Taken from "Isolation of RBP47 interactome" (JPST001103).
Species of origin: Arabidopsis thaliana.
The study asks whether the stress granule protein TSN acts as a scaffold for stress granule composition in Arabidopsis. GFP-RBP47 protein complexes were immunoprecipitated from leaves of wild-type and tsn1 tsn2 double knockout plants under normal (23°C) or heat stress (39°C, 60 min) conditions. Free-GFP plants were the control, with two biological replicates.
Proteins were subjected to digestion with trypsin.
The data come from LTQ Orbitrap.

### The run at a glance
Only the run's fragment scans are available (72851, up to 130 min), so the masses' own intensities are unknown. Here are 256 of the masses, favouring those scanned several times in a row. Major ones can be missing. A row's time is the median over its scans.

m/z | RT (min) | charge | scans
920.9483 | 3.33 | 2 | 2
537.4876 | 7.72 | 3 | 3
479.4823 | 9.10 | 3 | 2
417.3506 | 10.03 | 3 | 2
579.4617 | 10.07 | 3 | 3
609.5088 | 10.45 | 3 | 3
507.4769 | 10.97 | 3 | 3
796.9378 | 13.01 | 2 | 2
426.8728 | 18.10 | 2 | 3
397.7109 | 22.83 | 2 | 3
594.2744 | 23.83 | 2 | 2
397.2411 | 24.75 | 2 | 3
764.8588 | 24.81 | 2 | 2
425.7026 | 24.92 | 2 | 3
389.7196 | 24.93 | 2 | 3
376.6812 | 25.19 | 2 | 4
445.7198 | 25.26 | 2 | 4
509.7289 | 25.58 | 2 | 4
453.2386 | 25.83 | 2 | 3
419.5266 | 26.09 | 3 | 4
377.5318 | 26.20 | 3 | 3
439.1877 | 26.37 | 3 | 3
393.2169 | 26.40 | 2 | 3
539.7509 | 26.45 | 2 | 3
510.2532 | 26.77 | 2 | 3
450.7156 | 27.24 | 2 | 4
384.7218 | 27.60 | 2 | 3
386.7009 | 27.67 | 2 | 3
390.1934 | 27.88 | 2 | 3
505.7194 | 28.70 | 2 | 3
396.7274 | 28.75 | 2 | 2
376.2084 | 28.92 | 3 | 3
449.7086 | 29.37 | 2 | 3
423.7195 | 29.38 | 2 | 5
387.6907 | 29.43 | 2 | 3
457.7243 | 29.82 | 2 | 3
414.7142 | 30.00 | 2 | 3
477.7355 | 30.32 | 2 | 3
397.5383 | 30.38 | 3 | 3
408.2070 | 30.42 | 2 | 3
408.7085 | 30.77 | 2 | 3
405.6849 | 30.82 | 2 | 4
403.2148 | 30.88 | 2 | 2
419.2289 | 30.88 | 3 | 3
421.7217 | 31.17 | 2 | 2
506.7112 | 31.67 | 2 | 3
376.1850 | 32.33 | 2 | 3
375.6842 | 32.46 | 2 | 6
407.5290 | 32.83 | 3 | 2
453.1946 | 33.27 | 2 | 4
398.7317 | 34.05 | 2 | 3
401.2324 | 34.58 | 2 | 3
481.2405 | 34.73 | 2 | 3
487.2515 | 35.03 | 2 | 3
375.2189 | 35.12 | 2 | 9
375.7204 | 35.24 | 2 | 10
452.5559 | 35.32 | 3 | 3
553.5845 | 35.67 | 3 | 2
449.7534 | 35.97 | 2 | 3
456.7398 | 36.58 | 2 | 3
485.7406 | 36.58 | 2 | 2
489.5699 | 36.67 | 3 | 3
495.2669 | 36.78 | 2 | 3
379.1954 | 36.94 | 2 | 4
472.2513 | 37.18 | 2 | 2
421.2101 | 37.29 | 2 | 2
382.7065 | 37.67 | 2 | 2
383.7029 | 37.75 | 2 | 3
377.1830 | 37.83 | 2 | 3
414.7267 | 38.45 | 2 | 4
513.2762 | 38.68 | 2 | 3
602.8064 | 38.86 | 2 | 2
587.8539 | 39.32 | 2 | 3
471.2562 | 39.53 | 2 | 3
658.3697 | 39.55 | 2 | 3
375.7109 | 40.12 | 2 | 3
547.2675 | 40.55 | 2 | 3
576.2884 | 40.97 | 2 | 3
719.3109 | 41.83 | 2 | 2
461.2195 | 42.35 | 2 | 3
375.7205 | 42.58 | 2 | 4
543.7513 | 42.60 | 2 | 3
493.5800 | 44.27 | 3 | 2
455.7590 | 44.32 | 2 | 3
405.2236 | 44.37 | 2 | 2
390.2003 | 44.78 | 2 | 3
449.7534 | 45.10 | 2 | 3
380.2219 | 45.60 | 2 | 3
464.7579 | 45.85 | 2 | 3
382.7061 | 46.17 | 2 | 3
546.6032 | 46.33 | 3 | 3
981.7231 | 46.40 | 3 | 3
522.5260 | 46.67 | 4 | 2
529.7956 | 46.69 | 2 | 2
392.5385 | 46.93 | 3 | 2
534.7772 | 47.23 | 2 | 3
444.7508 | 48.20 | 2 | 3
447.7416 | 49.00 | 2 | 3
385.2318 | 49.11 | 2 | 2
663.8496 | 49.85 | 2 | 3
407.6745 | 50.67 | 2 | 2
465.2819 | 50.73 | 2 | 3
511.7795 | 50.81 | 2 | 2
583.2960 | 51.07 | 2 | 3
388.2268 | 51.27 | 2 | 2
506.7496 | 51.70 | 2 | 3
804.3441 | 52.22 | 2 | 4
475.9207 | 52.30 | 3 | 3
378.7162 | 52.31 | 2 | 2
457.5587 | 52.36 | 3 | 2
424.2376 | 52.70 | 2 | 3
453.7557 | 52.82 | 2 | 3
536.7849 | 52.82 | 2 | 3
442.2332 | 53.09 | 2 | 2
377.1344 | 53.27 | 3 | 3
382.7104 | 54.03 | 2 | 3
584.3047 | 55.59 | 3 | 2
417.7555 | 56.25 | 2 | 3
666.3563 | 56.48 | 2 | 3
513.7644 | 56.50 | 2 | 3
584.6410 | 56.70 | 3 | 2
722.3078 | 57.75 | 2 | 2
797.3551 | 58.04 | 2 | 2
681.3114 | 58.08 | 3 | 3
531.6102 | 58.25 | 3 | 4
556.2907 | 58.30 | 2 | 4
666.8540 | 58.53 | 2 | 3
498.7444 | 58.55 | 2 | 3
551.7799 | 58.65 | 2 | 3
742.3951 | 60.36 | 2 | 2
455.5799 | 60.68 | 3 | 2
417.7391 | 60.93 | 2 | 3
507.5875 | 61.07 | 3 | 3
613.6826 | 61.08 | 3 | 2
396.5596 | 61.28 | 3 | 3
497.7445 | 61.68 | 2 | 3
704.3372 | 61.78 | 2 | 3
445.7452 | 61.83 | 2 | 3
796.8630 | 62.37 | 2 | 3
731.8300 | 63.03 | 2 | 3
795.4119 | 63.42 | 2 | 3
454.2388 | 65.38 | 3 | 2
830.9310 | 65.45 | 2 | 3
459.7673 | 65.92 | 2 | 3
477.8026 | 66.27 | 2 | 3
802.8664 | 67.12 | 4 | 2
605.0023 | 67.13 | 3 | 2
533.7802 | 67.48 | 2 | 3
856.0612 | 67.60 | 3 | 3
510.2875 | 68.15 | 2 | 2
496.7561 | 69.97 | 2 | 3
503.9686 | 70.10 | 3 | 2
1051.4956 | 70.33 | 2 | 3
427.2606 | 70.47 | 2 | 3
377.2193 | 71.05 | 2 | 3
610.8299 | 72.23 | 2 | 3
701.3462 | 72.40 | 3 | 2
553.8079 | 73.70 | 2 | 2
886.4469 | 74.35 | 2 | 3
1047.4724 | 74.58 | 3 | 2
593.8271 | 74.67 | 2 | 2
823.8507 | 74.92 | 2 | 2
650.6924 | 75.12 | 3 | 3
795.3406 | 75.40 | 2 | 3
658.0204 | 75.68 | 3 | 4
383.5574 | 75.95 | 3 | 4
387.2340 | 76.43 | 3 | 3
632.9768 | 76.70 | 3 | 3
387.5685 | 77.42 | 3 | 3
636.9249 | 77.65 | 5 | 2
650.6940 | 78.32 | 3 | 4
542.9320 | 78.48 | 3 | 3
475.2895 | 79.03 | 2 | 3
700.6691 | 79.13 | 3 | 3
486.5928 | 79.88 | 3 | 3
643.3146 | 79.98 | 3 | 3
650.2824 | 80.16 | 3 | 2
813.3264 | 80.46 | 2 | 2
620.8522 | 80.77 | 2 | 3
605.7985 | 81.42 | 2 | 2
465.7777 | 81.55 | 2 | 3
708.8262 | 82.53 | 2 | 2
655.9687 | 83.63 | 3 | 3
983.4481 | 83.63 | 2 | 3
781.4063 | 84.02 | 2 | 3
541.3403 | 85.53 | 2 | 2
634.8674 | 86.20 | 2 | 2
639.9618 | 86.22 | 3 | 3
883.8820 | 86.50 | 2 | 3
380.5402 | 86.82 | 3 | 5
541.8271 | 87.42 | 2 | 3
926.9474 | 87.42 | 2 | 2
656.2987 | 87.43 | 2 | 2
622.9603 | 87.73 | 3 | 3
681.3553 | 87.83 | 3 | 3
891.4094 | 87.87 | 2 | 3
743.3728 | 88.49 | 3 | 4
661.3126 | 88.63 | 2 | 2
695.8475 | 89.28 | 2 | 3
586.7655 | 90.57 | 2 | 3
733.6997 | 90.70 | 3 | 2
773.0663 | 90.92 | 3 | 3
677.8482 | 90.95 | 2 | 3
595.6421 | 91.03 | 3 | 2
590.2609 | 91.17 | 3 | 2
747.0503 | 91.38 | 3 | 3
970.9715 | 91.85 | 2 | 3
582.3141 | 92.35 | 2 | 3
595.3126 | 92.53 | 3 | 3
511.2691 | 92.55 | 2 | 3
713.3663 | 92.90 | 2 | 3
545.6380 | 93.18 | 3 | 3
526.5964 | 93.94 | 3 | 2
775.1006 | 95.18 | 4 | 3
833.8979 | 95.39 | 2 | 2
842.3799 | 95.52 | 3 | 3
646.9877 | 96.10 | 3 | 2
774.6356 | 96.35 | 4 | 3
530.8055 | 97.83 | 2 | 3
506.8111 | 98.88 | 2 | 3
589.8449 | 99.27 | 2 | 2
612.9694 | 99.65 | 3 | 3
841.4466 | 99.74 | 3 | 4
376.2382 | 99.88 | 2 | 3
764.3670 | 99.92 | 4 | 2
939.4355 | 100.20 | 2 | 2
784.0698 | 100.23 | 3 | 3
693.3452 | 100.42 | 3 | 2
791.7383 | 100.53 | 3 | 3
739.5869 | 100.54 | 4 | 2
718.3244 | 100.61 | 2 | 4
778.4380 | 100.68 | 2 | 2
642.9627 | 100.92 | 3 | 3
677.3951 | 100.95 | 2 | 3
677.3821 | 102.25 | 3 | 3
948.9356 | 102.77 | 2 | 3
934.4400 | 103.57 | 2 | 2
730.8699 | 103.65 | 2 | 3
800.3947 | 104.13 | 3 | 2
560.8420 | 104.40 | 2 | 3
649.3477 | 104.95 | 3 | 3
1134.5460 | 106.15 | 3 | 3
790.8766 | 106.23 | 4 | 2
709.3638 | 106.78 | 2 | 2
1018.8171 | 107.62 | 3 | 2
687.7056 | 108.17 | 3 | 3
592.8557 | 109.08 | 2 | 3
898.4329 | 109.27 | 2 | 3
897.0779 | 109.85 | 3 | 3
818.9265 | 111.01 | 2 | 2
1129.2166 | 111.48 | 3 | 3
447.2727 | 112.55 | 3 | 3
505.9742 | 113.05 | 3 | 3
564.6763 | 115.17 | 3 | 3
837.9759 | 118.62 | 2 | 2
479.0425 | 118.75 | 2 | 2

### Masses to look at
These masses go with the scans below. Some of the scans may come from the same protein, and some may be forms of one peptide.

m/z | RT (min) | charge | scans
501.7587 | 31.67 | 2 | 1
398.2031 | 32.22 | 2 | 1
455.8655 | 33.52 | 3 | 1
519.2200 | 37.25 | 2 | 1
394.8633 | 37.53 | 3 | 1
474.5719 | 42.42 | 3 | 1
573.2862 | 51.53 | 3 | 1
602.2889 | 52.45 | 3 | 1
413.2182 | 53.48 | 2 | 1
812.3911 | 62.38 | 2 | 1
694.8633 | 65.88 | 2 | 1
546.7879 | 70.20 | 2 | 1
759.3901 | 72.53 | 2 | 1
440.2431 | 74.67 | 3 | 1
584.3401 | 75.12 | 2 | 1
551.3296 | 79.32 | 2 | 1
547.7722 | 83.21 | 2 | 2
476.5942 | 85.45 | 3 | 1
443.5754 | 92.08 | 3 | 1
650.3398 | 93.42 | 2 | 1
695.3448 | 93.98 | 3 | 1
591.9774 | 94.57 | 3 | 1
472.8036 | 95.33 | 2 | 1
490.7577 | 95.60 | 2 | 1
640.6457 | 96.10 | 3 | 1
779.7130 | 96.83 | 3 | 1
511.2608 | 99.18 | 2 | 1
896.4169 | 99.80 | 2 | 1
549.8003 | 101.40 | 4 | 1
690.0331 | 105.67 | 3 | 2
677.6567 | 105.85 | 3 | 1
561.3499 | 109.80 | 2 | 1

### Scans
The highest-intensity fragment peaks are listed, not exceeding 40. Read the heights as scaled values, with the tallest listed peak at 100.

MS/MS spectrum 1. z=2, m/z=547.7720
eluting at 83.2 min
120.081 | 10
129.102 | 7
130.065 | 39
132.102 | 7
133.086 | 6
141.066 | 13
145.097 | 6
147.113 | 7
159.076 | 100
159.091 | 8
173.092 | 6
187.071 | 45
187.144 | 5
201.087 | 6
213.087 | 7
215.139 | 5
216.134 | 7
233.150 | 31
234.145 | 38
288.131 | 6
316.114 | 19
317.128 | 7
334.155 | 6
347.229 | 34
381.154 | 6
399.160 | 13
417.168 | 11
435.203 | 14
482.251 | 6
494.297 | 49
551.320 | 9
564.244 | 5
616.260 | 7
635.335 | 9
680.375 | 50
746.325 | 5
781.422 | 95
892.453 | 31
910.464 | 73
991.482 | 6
Interpreted peaks:
F immonium: 120.081
y(1): 132.102
a(2): 145.097
b(2): 173.092
y(2)-H2O: 215.139
a(3): 216.134
y(2): 233.150
b(6): 616.260
Interpretation: TAAENEFVTL, 75%

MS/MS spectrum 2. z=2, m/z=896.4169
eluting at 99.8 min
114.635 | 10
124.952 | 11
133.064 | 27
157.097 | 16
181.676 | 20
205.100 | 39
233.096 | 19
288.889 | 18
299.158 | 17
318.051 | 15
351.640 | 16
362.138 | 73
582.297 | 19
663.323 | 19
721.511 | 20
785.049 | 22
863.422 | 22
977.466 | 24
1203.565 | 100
Interpreted peaks:
a(2): 205.100
b(2): 233.096
b(3): 362.138
y(5): 663.323
y(7): 863.422
y(8): 977.466
y(10): 1203.565
Interpretation: TMEINPENSIMDELR, 90%

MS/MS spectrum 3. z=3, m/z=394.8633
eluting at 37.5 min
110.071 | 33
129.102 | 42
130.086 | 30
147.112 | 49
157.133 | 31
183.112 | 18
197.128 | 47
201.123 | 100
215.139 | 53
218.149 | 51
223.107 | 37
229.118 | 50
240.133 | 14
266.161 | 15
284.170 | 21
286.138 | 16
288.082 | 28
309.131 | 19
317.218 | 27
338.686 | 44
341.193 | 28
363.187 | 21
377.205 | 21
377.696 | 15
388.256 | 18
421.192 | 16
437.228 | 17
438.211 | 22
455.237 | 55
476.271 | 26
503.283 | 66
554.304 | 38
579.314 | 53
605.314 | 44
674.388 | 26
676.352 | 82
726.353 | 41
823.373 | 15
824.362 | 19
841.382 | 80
Interpreted peaks:
H immonium: 110.071
y(1)-H2O: 129.102
y(1)-NH3: 130.086
y(1): 147.112
a(2): 201.123
b(2): 229.118
y(2)-H2O: 266.161
y(2): 284.170
int. LDG: 286.138
int. DGD: 288.082
int. NGH: 309.131
y(3): 341.193
y(8) 2+: 421.192
y(4)-H2O: 437.228
y(4)-NH3: 438.211
y(4): 455.237
y(5): 554.304
y(7): 726.353
y(8)-H2O: 823.373
y(8): 841.382
Interpretation: VELDGDVNGHK, 99%

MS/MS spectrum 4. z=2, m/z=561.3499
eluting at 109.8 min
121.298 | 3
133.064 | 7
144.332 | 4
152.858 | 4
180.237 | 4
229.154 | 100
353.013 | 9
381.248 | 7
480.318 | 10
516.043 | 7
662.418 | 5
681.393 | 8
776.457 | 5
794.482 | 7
Interpreted peaks:
y(2): 229.154
int. PGLL: 381.248
int. PGLLV: 480.318
b(7): 681.393
b(8)-H2O: 776.457
b(8): 794.482
Interpretation: VTVNPGLLVPL, 85%

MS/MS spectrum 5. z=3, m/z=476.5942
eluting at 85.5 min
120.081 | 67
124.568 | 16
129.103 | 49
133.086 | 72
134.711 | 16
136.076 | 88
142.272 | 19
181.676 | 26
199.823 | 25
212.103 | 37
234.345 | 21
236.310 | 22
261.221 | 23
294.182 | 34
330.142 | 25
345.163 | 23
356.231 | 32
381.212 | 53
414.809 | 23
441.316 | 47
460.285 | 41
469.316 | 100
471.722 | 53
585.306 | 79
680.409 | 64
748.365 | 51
Interpreted peaks:
F immonium: 120.081
y(1)-H2O: 129.103
Y immonium: 136.076
int. PN: 212.103
y(2): 294.182
b(4): 356.231
y(3): 381.212
a(5): 441.316
b(5): 469.316
y(8)-NH3 2+: 471.722
y(5): 585.306
b(7): 680.409
y(6): 748.365
Interpretation: KVGALPNYGFSFK, 99%

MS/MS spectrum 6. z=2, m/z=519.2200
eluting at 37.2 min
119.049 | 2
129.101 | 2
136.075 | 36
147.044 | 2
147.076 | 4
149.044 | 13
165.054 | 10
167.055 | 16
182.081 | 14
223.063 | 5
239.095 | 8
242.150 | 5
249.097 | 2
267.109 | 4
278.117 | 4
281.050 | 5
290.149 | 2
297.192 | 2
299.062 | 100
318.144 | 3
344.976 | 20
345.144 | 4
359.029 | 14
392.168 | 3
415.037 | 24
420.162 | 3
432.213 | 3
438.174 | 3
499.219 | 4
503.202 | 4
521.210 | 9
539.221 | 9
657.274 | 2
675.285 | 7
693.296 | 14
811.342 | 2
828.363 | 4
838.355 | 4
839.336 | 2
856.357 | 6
Interpreted peaks:
Y immonium: 136.075
y(1): 182.081
b(2)-H2O: 249.097
b(2): 267.109
int. PGY: 318.144
y(2): 345.144
b(4)-H2O: 420.162
b(4): 438.174
y(4): 499.219
b(5)-H2O: 521.210
b(5): 539.221
b(7)-H2O: 675.285
b(7): 693.296
a(8): 828.363
b(8)-H2O: 838.355
b(8)-NH3: 839.336
b(8): 856.357
Interpretation: EHGNTPGYY, 99%

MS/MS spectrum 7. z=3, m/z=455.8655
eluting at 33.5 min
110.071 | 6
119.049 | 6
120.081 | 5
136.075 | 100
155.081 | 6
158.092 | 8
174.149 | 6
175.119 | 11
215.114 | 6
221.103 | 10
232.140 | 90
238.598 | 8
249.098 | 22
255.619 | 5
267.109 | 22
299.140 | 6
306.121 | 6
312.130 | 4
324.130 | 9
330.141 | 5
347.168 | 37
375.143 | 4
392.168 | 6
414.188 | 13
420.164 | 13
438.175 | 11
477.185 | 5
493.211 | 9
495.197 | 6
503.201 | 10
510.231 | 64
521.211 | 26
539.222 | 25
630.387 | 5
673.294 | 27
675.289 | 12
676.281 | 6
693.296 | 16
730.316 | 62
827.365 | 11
Compared with scan 6, the neutral mass is about 328.15 Da heavier. Shared peaks include scan 6's b(2), b(4), b(5) and b(7). Moved by the same mass: that scan's y(1) to 510.231 (y(4) here), y(2) to 673.294 (y(5) here), y(4) to 827.365 (y(7) here).
Interpreted peaks:
H immonium: 110.071
Y immonium: 136.075
int. PG: 155.081
y(1)-NH3: 158.092
y(1): 175.119
y(2)-NH3: 215.114
y(2): 232.140
b(2)-H2O: 249.098
y(4) 2+: 255.619
b(2): 267.109
b(3)-H2O: 306.121
b(3): 324.130
y(3)-NH3: 330.141
y(3): 347.168
y(7) 2+: 414.188
b(4)-H2O: 420.164
b(4): 438.175
y(4): 510.231
b(5)-H2O: 521.211
b(5): 539.222
y(5): 673.294
b(7)-H2O: 675.289
b(7): 693.296
y(6): 730.316
y(7): 827.365
Interpretation: EHGNTPGYYDGR, 99%

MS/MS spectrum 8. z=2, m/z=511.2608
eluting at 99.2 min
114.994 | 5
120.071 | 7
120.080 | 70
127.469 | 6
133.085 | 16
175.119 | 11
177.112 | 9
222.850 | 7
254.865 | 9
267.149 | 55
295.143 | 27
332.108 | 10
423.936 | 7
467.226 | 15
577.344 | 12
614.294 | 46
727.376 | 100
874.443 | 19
Interpreted peaks:
F immonium: 120.080
y(1): 175.119
a(2): 267.149
b(2): 295.143
y(3): 467.226
y(4): 614.294
y(5): 727.376
y(6): 874.443
Interpretation: FFLFYER, 99%

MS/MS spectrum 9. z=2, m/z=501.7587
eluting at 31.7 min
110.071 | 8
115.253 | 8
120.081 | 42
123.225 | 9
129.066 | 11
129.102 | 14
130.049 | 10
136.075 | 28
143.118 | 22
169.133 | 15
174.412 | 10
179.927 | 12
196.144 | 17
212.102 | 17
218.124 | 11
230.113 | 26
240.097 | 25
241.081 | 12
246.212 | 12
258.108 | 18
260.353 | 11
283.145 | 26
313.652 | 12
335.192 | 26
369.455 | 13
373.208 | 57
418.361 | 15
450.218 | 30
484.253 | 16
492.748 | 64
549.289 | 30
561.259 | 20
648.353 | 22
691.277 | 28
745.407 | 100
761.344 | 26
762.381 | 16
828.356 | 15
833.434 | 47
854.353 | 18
Interpreted peaks:
y(1)-H2O: 129.102
a(2): 230.113
b(2)-H2O: 240.097
b(2)-NH3: 241.081
b(2): 258.108
y(3): 335.192
y(7) 2+: 373.208
y(4): 450.218
precursor-H2O 2+: 492.748
y(5): 549.289
y(6): 648.353
y(7): 745.407
Interpretation: QEPVVDSTK, 99%

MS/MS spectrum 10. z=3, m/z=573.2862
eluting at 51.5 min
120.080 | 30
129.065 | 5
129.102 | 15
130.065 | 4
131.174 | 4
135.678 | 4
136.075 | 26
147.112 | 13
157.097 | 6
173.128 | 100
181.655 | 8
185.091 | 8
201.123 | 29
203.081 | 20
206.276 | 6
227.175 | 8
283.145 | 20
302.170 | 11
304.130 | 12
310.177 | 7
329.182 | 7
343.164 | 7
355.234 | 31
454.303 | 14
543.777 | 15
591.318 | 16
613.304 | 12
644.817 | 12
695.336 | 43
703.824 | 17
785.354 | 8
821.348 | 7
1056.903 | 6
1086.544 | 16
Interpreted peaks: -
Interpretation: unidentified

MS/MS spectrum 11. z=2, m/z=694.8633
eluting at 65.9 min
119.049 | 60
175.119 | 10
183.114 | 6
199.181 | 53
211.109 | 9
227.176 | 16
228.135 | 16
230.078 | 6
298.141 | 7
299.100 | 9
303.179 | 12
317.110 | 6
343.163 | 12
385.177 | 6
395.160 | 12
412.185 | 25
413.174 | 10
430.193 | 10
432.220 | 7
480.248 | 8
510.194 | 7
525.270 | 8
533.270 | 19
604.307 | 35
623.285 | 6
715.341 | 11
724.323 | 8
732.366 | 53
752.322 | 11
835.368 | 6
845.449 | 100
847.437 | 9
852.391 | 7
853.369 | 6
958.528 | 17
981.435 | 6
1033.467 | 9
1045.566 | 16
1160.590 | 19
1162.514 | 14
Interpreted peaks:
y(1): 175.119
b(2)-NH3: 211.109
b(2): 228.135
b(3): 343.163
b(4)-H2O: 412.185
b(4)-NH3: 413.174
b(4): 430.193
y(8): 958.528
y(9): 1045.566
y(10): 1160.590
Interpretation: VQDSQNRSRAAR isolated at M+1, 80%

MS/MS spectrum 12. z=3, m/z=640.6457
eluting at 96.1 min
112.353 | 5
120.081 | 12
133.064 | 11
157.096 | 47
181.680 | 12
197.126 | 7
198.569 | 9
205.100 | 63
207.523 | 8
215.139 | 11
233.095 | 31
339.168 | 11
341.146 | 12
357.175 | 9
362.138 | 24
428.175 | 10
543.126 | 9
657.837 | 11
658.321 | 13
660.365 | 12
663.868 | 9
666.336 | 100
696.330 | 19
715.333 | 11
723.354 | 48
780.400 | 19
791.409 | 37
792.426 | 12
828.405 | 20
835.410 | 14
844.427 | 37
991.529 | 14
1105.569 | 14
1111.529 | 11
Against scan 2, this peptide measures about 128.10 Da heavier. Recurring here: scan 2's b(2) and b(3). Moved by the same mass: scan 2's y(5) to 791.409 (y(6) here), y(7) to 991.529 (y(8) here), y(8) to 1105.569 (y(9) here).
Interpreted peaks:
a(2): 205.100
b(2): 233.095
int. EIN-H2O: 339.168
int. NPE: 341.146
int. EIN: 357.175
b(3): 362.138
int. PENS: 428.175
y(5): 660.365
y(11) 2+: 666.336
y(12) 2+: 723.354
y(6): 791.409
y(14)-H2O 2+: 835.410
y(14) 2+: 844.427
y(8): 991.529
y(9): 1105.569
b(10)-H2O: 1111.529
Interpretation: TMEINPENSIMDELRK, 99%

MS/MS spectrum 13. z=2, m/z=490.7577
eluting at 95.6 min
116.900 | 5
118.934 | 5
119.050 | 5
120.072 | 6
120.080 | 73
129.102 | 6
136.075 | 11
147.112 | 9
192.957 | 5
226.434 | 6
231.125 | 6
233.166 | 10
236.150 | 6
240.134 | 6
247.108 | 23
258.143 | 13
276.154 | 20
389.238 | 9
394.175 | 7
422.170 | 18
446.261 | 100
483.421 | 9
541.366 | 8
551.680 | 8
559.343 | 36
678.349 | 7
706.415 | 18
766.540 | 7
Interpreted peaks:
F immonium: 120.080
y(1)-H2O: 129.102
Y immonium: 136.075
y(1): 147.112
a(2): 247.108
y(2)-H2O: 258.143
y(2): 276.154
y(3): 389.238
a(3): 394.175
b(3): 422.170
y(4): 446.261
y(5): 559.343
y(6): 706.415
Interpretation: (pyro)-QYFLGLEK, 99%

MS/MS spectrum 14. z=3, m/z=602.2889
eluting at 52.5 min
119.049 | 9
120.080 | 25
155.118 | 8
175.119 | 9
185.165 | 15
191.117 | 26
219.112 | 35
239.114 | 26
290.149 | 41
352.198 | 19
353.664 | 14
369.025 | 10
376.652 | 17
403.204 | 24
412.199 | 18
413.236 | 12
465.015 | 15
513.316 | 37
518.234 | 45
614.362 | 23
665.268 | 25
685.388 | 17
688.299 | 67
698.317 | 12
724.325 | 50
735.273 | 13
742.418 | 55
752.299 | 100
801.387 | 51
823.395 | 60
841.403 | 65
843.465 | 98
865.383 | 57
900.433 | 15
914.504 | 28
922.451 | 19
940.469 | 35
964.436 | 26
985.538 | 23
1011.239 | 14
Interpreted peaks:
y(1): 175.119
b(2): 239.114
b(3): 352.198
y(6) 2+: 376.652
y(3): 403.204
b(8)-H2O 2+: 412.199
y(4): 518.234
y(5): 665.268
y(6)-CH4SO: 688.299
b(7)-H2O: 724.325
y(6)-NH3: 735.273
y(6): 752.299
y(7)-CH4SO: 801.387
b(8)-H2O: 823.395
b(8): 841.403
y(7): 865.383
b(9): 940.469
Interpretation: THISDTSVVLSM(ox)DNNR, 99%

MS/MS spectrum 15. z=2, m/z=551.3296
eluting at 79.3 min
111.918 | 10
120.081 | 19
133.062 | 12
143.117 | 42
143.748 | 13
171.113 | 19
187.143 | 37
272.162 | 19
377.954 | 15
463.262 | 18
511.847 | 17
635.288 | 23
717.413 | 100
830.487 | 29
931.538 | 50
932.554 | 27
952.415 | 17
Interpreted peaks:
a(2): 143.117
b(2): 171.113
b(3): 272.162
y(6): 717.413
y(7): 830.487
y(8): 931.538
Interpretation: AVTLTLDIQK, 75%

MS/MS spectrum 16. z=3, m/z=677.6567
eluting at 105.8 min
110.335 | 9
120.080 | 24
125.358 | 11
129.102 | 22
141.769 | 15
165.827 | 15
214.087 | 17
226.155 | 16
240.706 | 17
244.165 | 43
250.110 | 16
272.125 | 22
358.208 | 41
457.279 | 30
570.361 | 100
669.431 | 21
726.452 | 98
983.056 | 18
Interpreted peaks:
F immonium: 120.080
y(1)-H2O: 129.102
y(2)-H2O: 226.155
y(2): 244.165
b(3): 272.125
y(3): 358.208
y(4): 457.279
y(5): 570.361
y(6): 669.431
y(7): 726.452
Interpretation: DGVFM(ox)YFEDNAGVIVNPK, 90%

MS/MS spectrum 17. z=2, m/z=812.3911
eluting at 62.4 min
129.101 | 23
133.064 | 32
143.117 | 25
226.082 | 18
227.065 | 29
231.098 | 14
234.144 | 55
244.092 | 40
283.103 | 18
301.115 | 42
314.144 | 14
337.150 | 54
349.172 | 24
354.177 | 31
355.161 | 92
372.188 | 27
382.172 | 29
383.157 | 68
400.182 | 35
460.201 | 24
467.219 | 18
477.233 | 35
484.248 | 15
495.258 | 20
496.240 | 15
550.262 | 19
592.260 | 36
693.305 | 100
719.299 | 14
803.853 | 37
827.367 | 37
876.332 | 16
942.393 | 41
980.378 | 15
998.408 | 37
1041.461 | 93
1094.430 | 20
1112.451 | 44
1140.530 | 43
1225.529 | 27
Interpreted peaks:
a(2): 143.117
y(2): 231.098
int. ANQ: 314.144
b(5): 484.248
y(4): 550.262
y(6): 827.367
y(7): 942.393
y(8): 1041.461
y(9): 1140.530
Interpretation: AVANQVVDNYYRPD, 90%

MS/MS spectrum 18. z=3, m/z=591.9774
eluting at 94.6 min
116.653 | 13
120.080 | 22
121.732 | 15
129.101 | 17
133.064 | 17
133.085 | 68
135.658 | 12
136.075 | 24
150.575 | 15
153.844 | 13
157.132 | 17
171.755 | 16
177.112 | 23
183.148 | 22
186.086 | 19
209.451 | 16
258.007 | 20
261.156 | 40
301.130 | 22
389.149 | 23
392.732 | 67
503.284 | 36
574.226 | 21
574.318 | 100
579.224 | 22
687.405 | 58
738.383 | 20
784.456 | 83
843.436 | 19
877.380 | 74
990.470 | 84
Interpreted peaks:
y(1)-H2O: 129.101
Y immonium: 136.075
b(2): 186.086
y(2): 261.156
int. YH: 301.130
y(7) 2+: 392.732
y(4): 503.284
y(5): 574.318
int. YHYD: 579.224
y(6): 687.405
y(12) 2+: 738.383
y(7): 784.456
y(14)-NH3 2+: 843.436
b(7): 877.380
b(8): 990.470
Interpretation: ANLYHYDLPLALENK, 99%

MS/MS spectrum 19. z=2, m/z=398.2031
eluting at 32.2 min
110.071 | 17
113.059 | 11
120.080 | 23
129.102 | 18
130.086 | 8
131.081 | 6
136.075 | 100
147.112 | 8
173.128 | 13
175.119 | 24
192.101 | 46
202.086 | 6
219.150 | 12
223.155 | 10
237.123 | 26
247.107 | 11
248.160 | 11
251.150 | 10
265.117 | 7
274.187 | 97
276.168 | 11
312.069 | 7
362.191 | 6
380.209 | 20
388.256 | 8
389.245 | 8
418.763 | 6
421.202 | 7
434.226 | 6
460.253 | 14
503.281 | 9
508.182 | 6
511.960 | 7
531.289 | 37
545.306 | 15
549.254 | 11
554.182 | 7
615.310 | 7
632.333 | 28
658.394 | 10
Interpreted peaks:
Y immonium: 136.075
y(1): 175.119
a(2): 237.123
b(2)-H2O: 247.107
b(2): 265.117
y(2): 274.187
y(4): 460.253
y(5): 531.289
y(6)-NH3: 615.310
y(6): 632.333
Interpretation: YTAADVR, 98%

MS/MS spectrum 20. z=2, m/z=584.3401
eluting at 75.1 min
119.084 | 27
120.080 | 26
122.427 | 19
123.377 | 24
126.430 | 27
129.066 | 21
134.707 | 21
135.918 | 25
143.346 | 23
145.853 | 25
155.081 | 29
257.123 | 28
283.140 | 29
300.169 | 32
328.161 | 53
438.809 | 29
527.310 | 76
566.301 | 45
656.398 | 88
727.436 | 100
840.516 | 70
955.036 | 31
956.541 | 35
Interpreted peaks:
b(2): 129.066
b(4): 257.123
a(5): 300.169
b(5): 328.161
y(6): 656.398
y(7): 727.436
y(8): 840.516
Interpretation: GAAGAIAPEILGK, 90%

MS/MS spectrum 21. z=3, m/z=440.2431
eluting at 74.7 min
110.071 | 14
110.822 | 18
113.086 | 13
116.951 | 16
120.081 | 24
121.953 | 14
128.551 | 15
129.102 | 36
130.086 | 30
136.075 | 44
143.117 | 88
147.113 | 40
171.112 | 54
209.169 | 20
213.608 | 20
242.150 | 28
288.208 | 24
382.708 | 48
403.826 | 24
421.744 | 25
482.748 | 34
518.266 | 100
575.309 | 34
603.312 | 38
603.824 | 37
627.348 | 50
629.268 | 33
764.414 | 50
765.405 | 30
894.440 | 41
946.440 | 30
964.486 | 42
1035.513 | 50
Interpreted peaks:
H immonium: 110.071
F immonium: 120.081
y(1)-H2O: 129.102
y(1)-NH3: 130.086
Y immonium: 136.075
a(2): 143.117
y(1): 147.113
b(2): 171.112
int. GIA: 242.150
y(6) 2+: 382.708
y(8) 2+: 482.748
y(9) 2+: 518.266
y(11) 2+: 603.312
y(5): 627.348
y(6): 764.414
b(9)-H2O: 894.440
y(8): 964.486
y(9): 1035.513
Interpretation: IGIAAEHGYFLK, 99%

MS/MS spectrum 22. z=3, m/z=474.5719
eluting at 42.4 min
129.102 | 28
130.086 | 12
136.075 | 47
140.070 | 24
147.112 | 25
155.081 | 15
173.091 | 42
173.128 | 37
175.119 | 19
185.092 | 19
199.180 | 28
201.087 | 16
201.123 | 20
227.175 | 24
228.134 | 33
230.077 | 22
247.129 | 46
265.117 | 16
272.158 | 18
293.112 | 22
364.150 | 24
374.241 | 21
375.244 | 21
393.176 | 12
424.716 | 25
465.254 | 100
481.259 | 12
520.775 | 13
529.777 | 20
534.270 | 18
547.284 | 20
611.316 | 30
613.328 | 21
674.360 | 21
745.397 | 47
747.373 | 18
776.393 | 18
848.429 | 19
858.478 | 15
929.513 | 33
Interpreted peaks:
y(1)-H2O: 129.102
y(1)-NH3: 130.086
Y immonium: 136.075
y(1): 147.112
a(2): 173.091
b(2): 201.087
int. EY-CO: 265.117
int. EY: 293.112
b(3): 364.150
y(8) 2+: 465.254
y(9)-H2O 2+: 520.775
y(9) 2+: 529.777
y(10) 2+: 611.316
y(5): 674.360
y(6): 745.397
y(7): 858.478
y(8): 929.513
Interpretation: AEYEALAEQNRK, 99%

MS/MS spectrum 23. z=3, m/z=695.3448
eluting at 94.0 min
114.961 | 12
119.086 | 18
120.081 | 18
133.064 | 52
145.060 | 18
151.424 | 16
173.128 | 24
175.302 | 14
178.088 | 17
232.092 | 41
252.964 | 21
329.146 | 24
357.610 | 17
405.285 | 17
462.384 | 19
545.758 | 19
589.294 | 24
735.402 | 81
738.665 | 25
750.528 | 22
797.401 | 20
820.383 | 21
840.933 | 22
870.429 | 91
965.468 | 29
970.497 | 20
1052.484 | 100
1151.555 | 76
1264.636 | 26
Interpreted peaks:
F immonium: 120.081
b(2): 145.060
b(3): 232.092
int. DNV: 329.146
int. PEYAK: 589.294
y(6): 735.402
b(8): 820.383
y(15) 2+: 870.429
y(8): 965.468
y(17) 2+: 970.497
y(9): 1052.484
y(10): 1151.555
y(11): 1264.636
Interpretation: SGSLFDNVLVSDDPEYAKK, 90%

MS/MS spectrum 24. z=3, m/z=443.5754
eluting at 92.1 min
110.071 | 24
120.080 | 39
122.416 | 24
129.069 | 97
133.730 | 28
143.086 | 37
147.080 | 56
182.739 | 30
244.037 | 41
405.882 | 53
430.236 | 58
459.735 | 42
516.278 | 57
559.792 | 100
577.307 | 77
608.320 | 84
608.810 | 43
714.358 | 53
Interpreted peaks:
H immonium: 110.071
F immonium: 120.080
y(11) 3+: 405.882
y(4): 430.236
y(8) 2+: 459.735
y(9) 2+: 516.278
y(10) 2+: 559.792
y(5): 577.307
y(11) 2+: 608.320
y(6): 714.358
Interpretation: LPSLGFHFSPAR, 99%

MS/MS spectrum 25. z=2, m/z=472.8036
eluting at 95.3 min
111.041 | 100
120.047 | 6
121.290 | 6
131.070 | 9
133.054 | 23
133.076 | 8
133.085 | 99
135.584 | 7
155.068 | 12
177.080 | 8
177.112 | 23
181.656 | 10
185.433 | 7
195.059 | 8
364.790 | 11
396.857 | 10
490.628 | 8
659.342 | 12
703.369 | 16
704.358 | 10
Interpreted peaks: -
Interpretation: unknown

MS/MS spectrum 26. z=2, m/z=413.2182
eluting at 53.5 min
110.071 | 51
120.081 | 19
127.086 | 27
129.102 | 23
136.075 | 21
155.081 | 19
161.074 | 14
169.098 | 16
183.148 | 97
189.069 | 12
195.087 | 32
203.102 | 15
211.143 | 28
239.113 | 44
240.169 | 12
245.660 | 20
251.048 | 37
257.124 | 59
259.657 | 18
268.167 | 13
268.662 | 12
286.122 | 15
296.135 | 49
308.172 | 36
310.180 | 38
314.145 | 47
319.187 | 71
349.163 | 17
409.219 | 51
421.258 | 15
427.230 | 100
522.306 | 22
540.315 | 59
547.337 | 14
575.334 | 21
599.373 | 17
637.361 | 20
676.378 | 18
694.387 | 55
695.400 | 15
Interpreted peaks:
H immonium: 110.071
int. GP-CO: 127.086
int. GP: 155.081
a(2): 161.074
int. PI-CO: 183.148
b(2): 189.069
int. GH: 195.087
int. PI: 211.143
y(2)-H2O: 239.113
y(2): 257.124
int. GPI: 268.167
b(3): 286.122
y(3)-H2O: 296.135
int. LGH: 308.172
y(6)-H2O 2+: 310.180
y(3): 314.145
y(6) 2+: 319.187
y(4)-H2O: 409.219
int. ILGH: 421.258
y(4): 427.230
y(5)-H2O: 522.306
y(5): 540.315
y(6): 637.361
y(7)-H2O: 676.378
y(7): 694.387
Interpretation: MGPILGHT, 99%

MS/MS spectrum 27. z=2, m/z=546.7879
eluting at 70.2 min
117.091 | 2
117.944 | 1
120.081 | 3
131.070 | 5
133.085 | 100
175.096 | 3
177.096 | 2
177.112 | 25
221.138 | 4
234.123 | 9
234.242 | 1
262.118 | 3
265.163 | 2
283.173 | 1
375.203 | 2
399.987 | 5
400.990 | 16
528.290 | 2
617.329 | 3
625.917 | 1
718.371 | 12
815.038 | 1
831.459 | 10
Interpreted peaks:
F immonium: 120.081
b(3): 375.203
b(5): 617.329
b(6): 718.371
Interpretation: QFVLETEAR, 45%

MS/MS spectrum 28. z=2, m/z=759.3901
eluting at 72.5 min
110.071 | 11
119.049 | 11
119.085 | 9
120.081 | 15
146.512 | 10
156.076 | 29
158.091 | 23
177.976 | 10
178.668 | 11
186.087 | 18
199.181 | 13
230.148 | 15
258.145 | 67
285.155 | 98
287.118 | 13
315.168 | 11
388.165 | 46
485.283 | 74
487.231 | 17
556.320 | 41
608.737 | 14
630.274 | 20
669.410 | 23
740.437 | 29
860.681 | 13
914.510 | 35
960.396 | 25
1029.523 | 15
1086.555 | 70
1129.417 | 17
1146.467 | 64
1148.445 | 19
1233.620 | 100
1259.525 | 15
Interpreted peaks:
F immonium: 120.081
a(2): 158.091
b(2): 186.087
b(3): 285.155
y(5): 485.283
y(6): 556.320
y(7): 669.410
y(8): 740.437
y(10): 914.510
y(11): 1029.523
y(12): 1086.555
y(13): 1233.620
Interpretation: NAVFGDSSALAPGGVR, 99%

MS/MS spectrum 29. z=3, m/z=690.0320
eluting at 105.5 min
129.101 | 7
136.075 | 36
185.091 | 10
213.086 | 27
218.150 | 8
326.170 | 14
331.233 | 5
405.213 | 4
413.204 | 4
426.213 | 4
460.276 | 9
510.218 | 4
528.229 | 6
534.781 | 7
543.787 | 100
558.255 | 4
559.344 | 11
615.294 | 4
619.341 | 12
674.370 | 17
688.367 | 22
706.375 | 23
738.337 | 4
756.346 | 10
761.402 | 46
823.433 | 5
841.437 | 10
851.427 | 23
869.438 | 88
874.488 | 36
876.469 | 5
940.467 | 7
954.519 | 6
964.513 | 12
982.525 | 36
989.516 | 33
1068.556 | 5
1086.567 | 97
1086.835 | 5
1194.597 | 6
Interpreted peaks:
y(1)-H2O: 129.101
Y immonium: 136.075
int. PD-CO: 185.091
int. PD: 213.086
y(2): 218.150
int. LPD: 326.170
y(3): 331.233
b(3): 405.213
int. PDLS: 413.204
y(4): 460.276
int. PDLSD: 528.229
y(10)-H2O 2+: 534.781
y(10) 2+: 543.787
y(5): 559.344
b(5): 619.341
y(6): 674.370
b(6)-H2O: 688.367
b(6): 706.375
y(7): 761.402
y(15)-H2O 2+: 823.433
b(7)-H2O: 851.427
b(7): 869.438
y(8): 874.488
b(8)-H2O: 964.513
b(8): 982.525
y(9): 989.516
y(10)-H2O: 1068.556
y(10): 1086.567
b(10): 1194.597
Interpretation: KFETLSYLPDLSDVELAK, 99%

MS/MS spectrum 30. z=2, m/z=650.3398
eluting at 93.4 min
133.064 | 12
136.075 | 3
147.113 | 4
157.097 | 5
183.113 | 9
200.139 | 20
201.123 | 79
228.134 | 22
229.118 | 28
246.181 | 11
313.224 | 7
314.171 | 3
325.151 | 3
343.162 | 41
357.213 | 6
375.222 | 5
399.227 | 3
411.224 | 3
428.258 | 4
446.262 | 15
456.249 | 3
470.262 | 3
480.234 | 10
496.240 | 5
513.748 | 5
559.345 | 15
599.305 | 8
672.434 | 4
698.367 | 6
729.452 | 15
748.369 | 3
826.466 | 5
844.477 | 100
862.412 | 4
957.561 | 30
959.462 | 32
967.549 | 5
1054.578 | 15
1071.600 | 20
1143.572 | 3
Interpreted peaks:
Y immonium: 136.075
y(1): 147.113
b(2): 157.097
a(3): 200.139
b(3): 228.134
y(8) 2+: 480.234
y(6): 748.369
y(7): 862.412
y(8): 959.462
Interpretation: VGALPNYGFSFK, 99%
Further peaks fit a co-eluting peptide: DLNLDGIIAEVK, 2+, precursor 650.36. Ions: b(2) 229.118, y(2) 246.181, b(3) 343.162, y(3) 375.222, y(4) 446.262, y(5) 559.345, y(6) 672.434, y(7) 729.452, y(8) 844.477, y(9) 957.561, y(10) 1071.600

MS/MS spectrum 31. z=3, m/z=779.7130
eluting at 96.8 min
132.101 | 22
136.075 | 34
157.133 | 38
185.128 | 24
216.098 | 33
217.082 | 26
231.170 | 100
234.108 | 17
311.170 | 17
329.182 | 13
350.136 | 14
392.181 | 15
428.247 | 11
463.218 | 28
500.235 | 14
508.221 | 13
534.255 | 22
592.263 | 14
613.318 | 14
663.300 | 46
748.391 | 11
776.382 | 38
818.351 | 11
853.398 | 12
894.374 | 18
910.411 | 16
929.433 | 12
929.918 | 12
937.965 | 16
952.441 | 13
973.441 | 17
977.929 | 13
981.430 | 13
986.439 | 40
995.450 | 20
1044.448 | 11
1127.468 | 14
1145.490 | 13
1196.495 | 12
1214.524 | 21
Interpreted peaks:
y(1): 132.101
Y immonium: 136.075
a(2): 157.133
b(2): 185.128
int. SQ: 216.098
int. DT: 217.082
y(2): 231.170
int. LSQ-H2O: 311.170
int. LSQ: 329.182
int. YDA: 350.136
int. LYD: 392.181
b(4): 463.218
b(5): 534.255
b(6): 663.300
a(7): 748.391
b(7): 776.382
b(16) 2+: 910.411
y(17) 2+: 937.965
b(18)-H2O 2+: 995.450
Interpretation: ALYDAELSQM(ox)QTHISDTSVVL, 90%

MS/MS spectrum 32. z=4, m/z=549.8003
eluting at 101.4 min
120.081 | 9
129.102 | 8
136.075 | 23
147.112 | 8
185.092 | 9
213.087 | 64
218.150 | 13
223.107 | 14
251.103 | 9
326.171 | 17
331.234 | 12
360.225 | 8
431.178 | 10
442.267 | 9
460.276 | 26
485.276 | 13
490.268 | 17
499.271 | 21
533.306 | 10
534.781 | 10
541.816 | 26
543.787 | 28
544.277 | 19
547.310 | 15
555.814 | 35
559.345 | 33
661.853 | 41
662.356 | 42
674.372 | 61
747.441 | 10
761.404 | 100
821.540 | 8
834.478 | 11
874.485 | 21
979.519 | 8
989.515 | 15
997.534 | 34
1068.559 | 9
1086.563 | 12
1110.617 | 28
Against scan 29, the neutral mass is about 128.10 Da heavier. Recurring here: scan 29's y(4), y(5), y(6), y(7), y(8), y(9), y(10) and y(10) 2+. Moved by the same mass: scan 29's b(3) to 533.306 (b(4) here), b(5) to 747.441 (b(6) here), b(6) to 834.478 (b(7) here), b(7) to 997.534 (b(8) here), b(8) to 1110.617 (b(9) here).
Interpreted peaks:
F immonium: 120.081
b(2) 2+: 129.102
Y immonium: 136.075
y(1): 147.112
int. PD-CO: 185.092
int. PD: 213.087
y(2): 218.150
int. SY-CO: 223.107
int. SY: 251.103
int. LPD: 326.171
y(3): 331.234
int. DLSD: 431.178
y(4)-H2O: 442.267
y(4): 460.276
b(8)-H2O 2+: 490.268
b(8) 2+: 499.271
b(4): 533.306
y(10)-H2O 2+: 534.781
y(10) 2+: 543.787
b(9) 2+: 555.814
y(5): 559.345
b(11) 2+: 661.853
b(11) 2+ isotope: 662.356
y(6): 674.372
b(6): 747.441
y(7): 761.404
b(7): 834.478
y(8): 874.485
b(8)-H2O: 979.519
y(9): 989.515
b(8): 997.534
y(10)-H2O: 1068.559
y(10): 1086.563
b(9): 1110.617
Interpretation: KKFETLSYLPDLSDVELAK, 99%

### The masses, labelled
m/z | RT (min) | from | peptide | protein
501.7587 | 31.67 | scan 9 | QEPVVDSTK | hypothetical protein (A0A7G2FBI3)
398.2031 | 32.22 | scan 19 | YTAADVR | hypothetical protein (A0A7G2FBI3)
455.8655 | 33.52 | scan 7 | EHGNTPGYYDGR | RBCS-2B (or a close relative)
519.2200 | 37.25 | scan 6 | EHGNTPGYY | RBCS-2B (or a close relative)
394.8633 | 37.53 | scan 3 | VELDGDVNGHK | GFP
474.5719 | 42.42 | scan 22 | AEYEALAEQNRK | -
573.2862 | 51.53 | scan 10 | unlabelled | -
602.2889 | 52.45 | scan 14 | THISDTSVVLSM(ox)DNNR | KRT6A of Homo sapiens (or a close relative), a contaminant
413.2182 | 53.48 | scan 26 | MGPILGHT | rpl23-A
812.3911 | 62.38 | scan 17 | AVANQVVDNYYRPD | RPL28A
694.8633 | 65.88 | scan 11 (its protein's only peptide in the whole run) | VQDSQNRSRAAR isolated at M+1 (uncertain) | RING-CH-type domain-containing protein (A0A5S9Y0X9), if the peptide is right (rests on one peptide)
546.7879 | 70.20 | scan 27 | QFVLETEAR (only a guess) | KIN14A, if the peptide is right
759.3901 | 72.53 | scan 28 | NAVFGDSSALAPGGVR | SHM4
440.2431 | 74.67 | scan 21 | IGIAAEHGYFLK | TPS7
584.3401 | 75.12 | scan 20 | GAAGAIAPEILGK | LHCA3
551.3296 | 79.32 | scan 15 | AVTLTLDIQK (uncertain) | SHM4, if the peptide is right
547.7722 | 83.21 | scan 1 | TAAENEFVTL (uncertain) | KRT6A of Homo sapiens (or a close relative), a contaminant, if the peptide is right
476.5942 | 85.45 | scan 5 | KVGALPNYGFSFK | WDL5
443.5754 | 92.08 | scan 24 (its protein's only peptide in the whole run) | LPSLGFHFSPAR | Pleckstrin homology (PH) domain-containing protein (F4JNE2) (rests on one peptide)
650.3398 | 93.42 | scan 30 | VGALPNYGFSFK | WDL5
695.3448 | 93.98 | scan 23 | SGSLFDNVLVSDDPEYAKK | CRT1
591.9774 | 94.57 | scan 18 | ANLYHYDLPLALENK | BGLU44
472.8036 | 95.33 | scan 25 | unlabelled | -
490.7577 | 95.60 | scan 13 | (pyro)-QYFLGLEK | LHCA3
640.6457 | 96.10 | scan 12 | TMEINPENSIMDELRK | HSP90-3 (or a close relative)
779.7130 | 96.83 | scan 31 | ALYDAELSQM(ox)QTHISDTSVVL | KRT6A of Homo sapiens (or a close relative), a contaminant
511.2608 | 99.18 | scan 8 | FFLFYER | SPP2 (or a close relative)
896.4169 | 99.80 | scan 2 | TMEINPENSIMDELR | HSP90-3 (or a close relative)
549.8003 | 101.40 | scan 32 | KKFETLSYLPDLSDVELAK | RBCS-2B (or a close relative)
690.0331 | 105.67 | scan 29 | KFETLSYLPDLSDVELAK | RBCS-2B (or a close relative)
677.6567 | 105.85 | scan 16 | DGVFM(ox)YFEDNAGVIVNPK | RPL23A
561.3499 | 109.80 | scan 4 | VTVNPGLLVPL | -

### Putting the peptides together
- Scans 2 and 12: 2 peptides of Heat shock protein 90-3 (HSP90-3, P51818). These scans cover residues 604-619 of its 699 residues. Each could also come from a close relative.
- Scans 5 and 30: 2 peptides of Protein WVD2-like 5 (WDL5, Q94C48). These scans cover residues 198-210 of its 437 residues.
- Scans 6, 7, 29 and 32: 4 peptides of Ribulose bisphosphate carboxylase small subunit 2B, chloroplastic (RBCS-2B, P10797). These scans cover residues 65-83 and 109-120 of its 181 residues. Each could also come from a close relative.
- Scans 9 and 19: 2 peptides of hypothetical protein (AT9943_LOCUS19392, A0A7G2FBI3). These scans cover residues 246-261 of its 448 residues.
- Scans 13 and 20: 2 peptides of Photosystem I chlorophyll a/b-binding protein 3-1, chloroplastic (LHCA3, Q9SY97). These scans cover residues 110-122 and 183-190 of its 273 residues.
- Scans 14 and 31: 2 peptides of Keratin, type II cytoskeletal 6A (KRT6A, P02538, Homo sapiens), a common contaminant. These scans cover residues 300-326 of its 564 residues. Scan 1 may belong here too.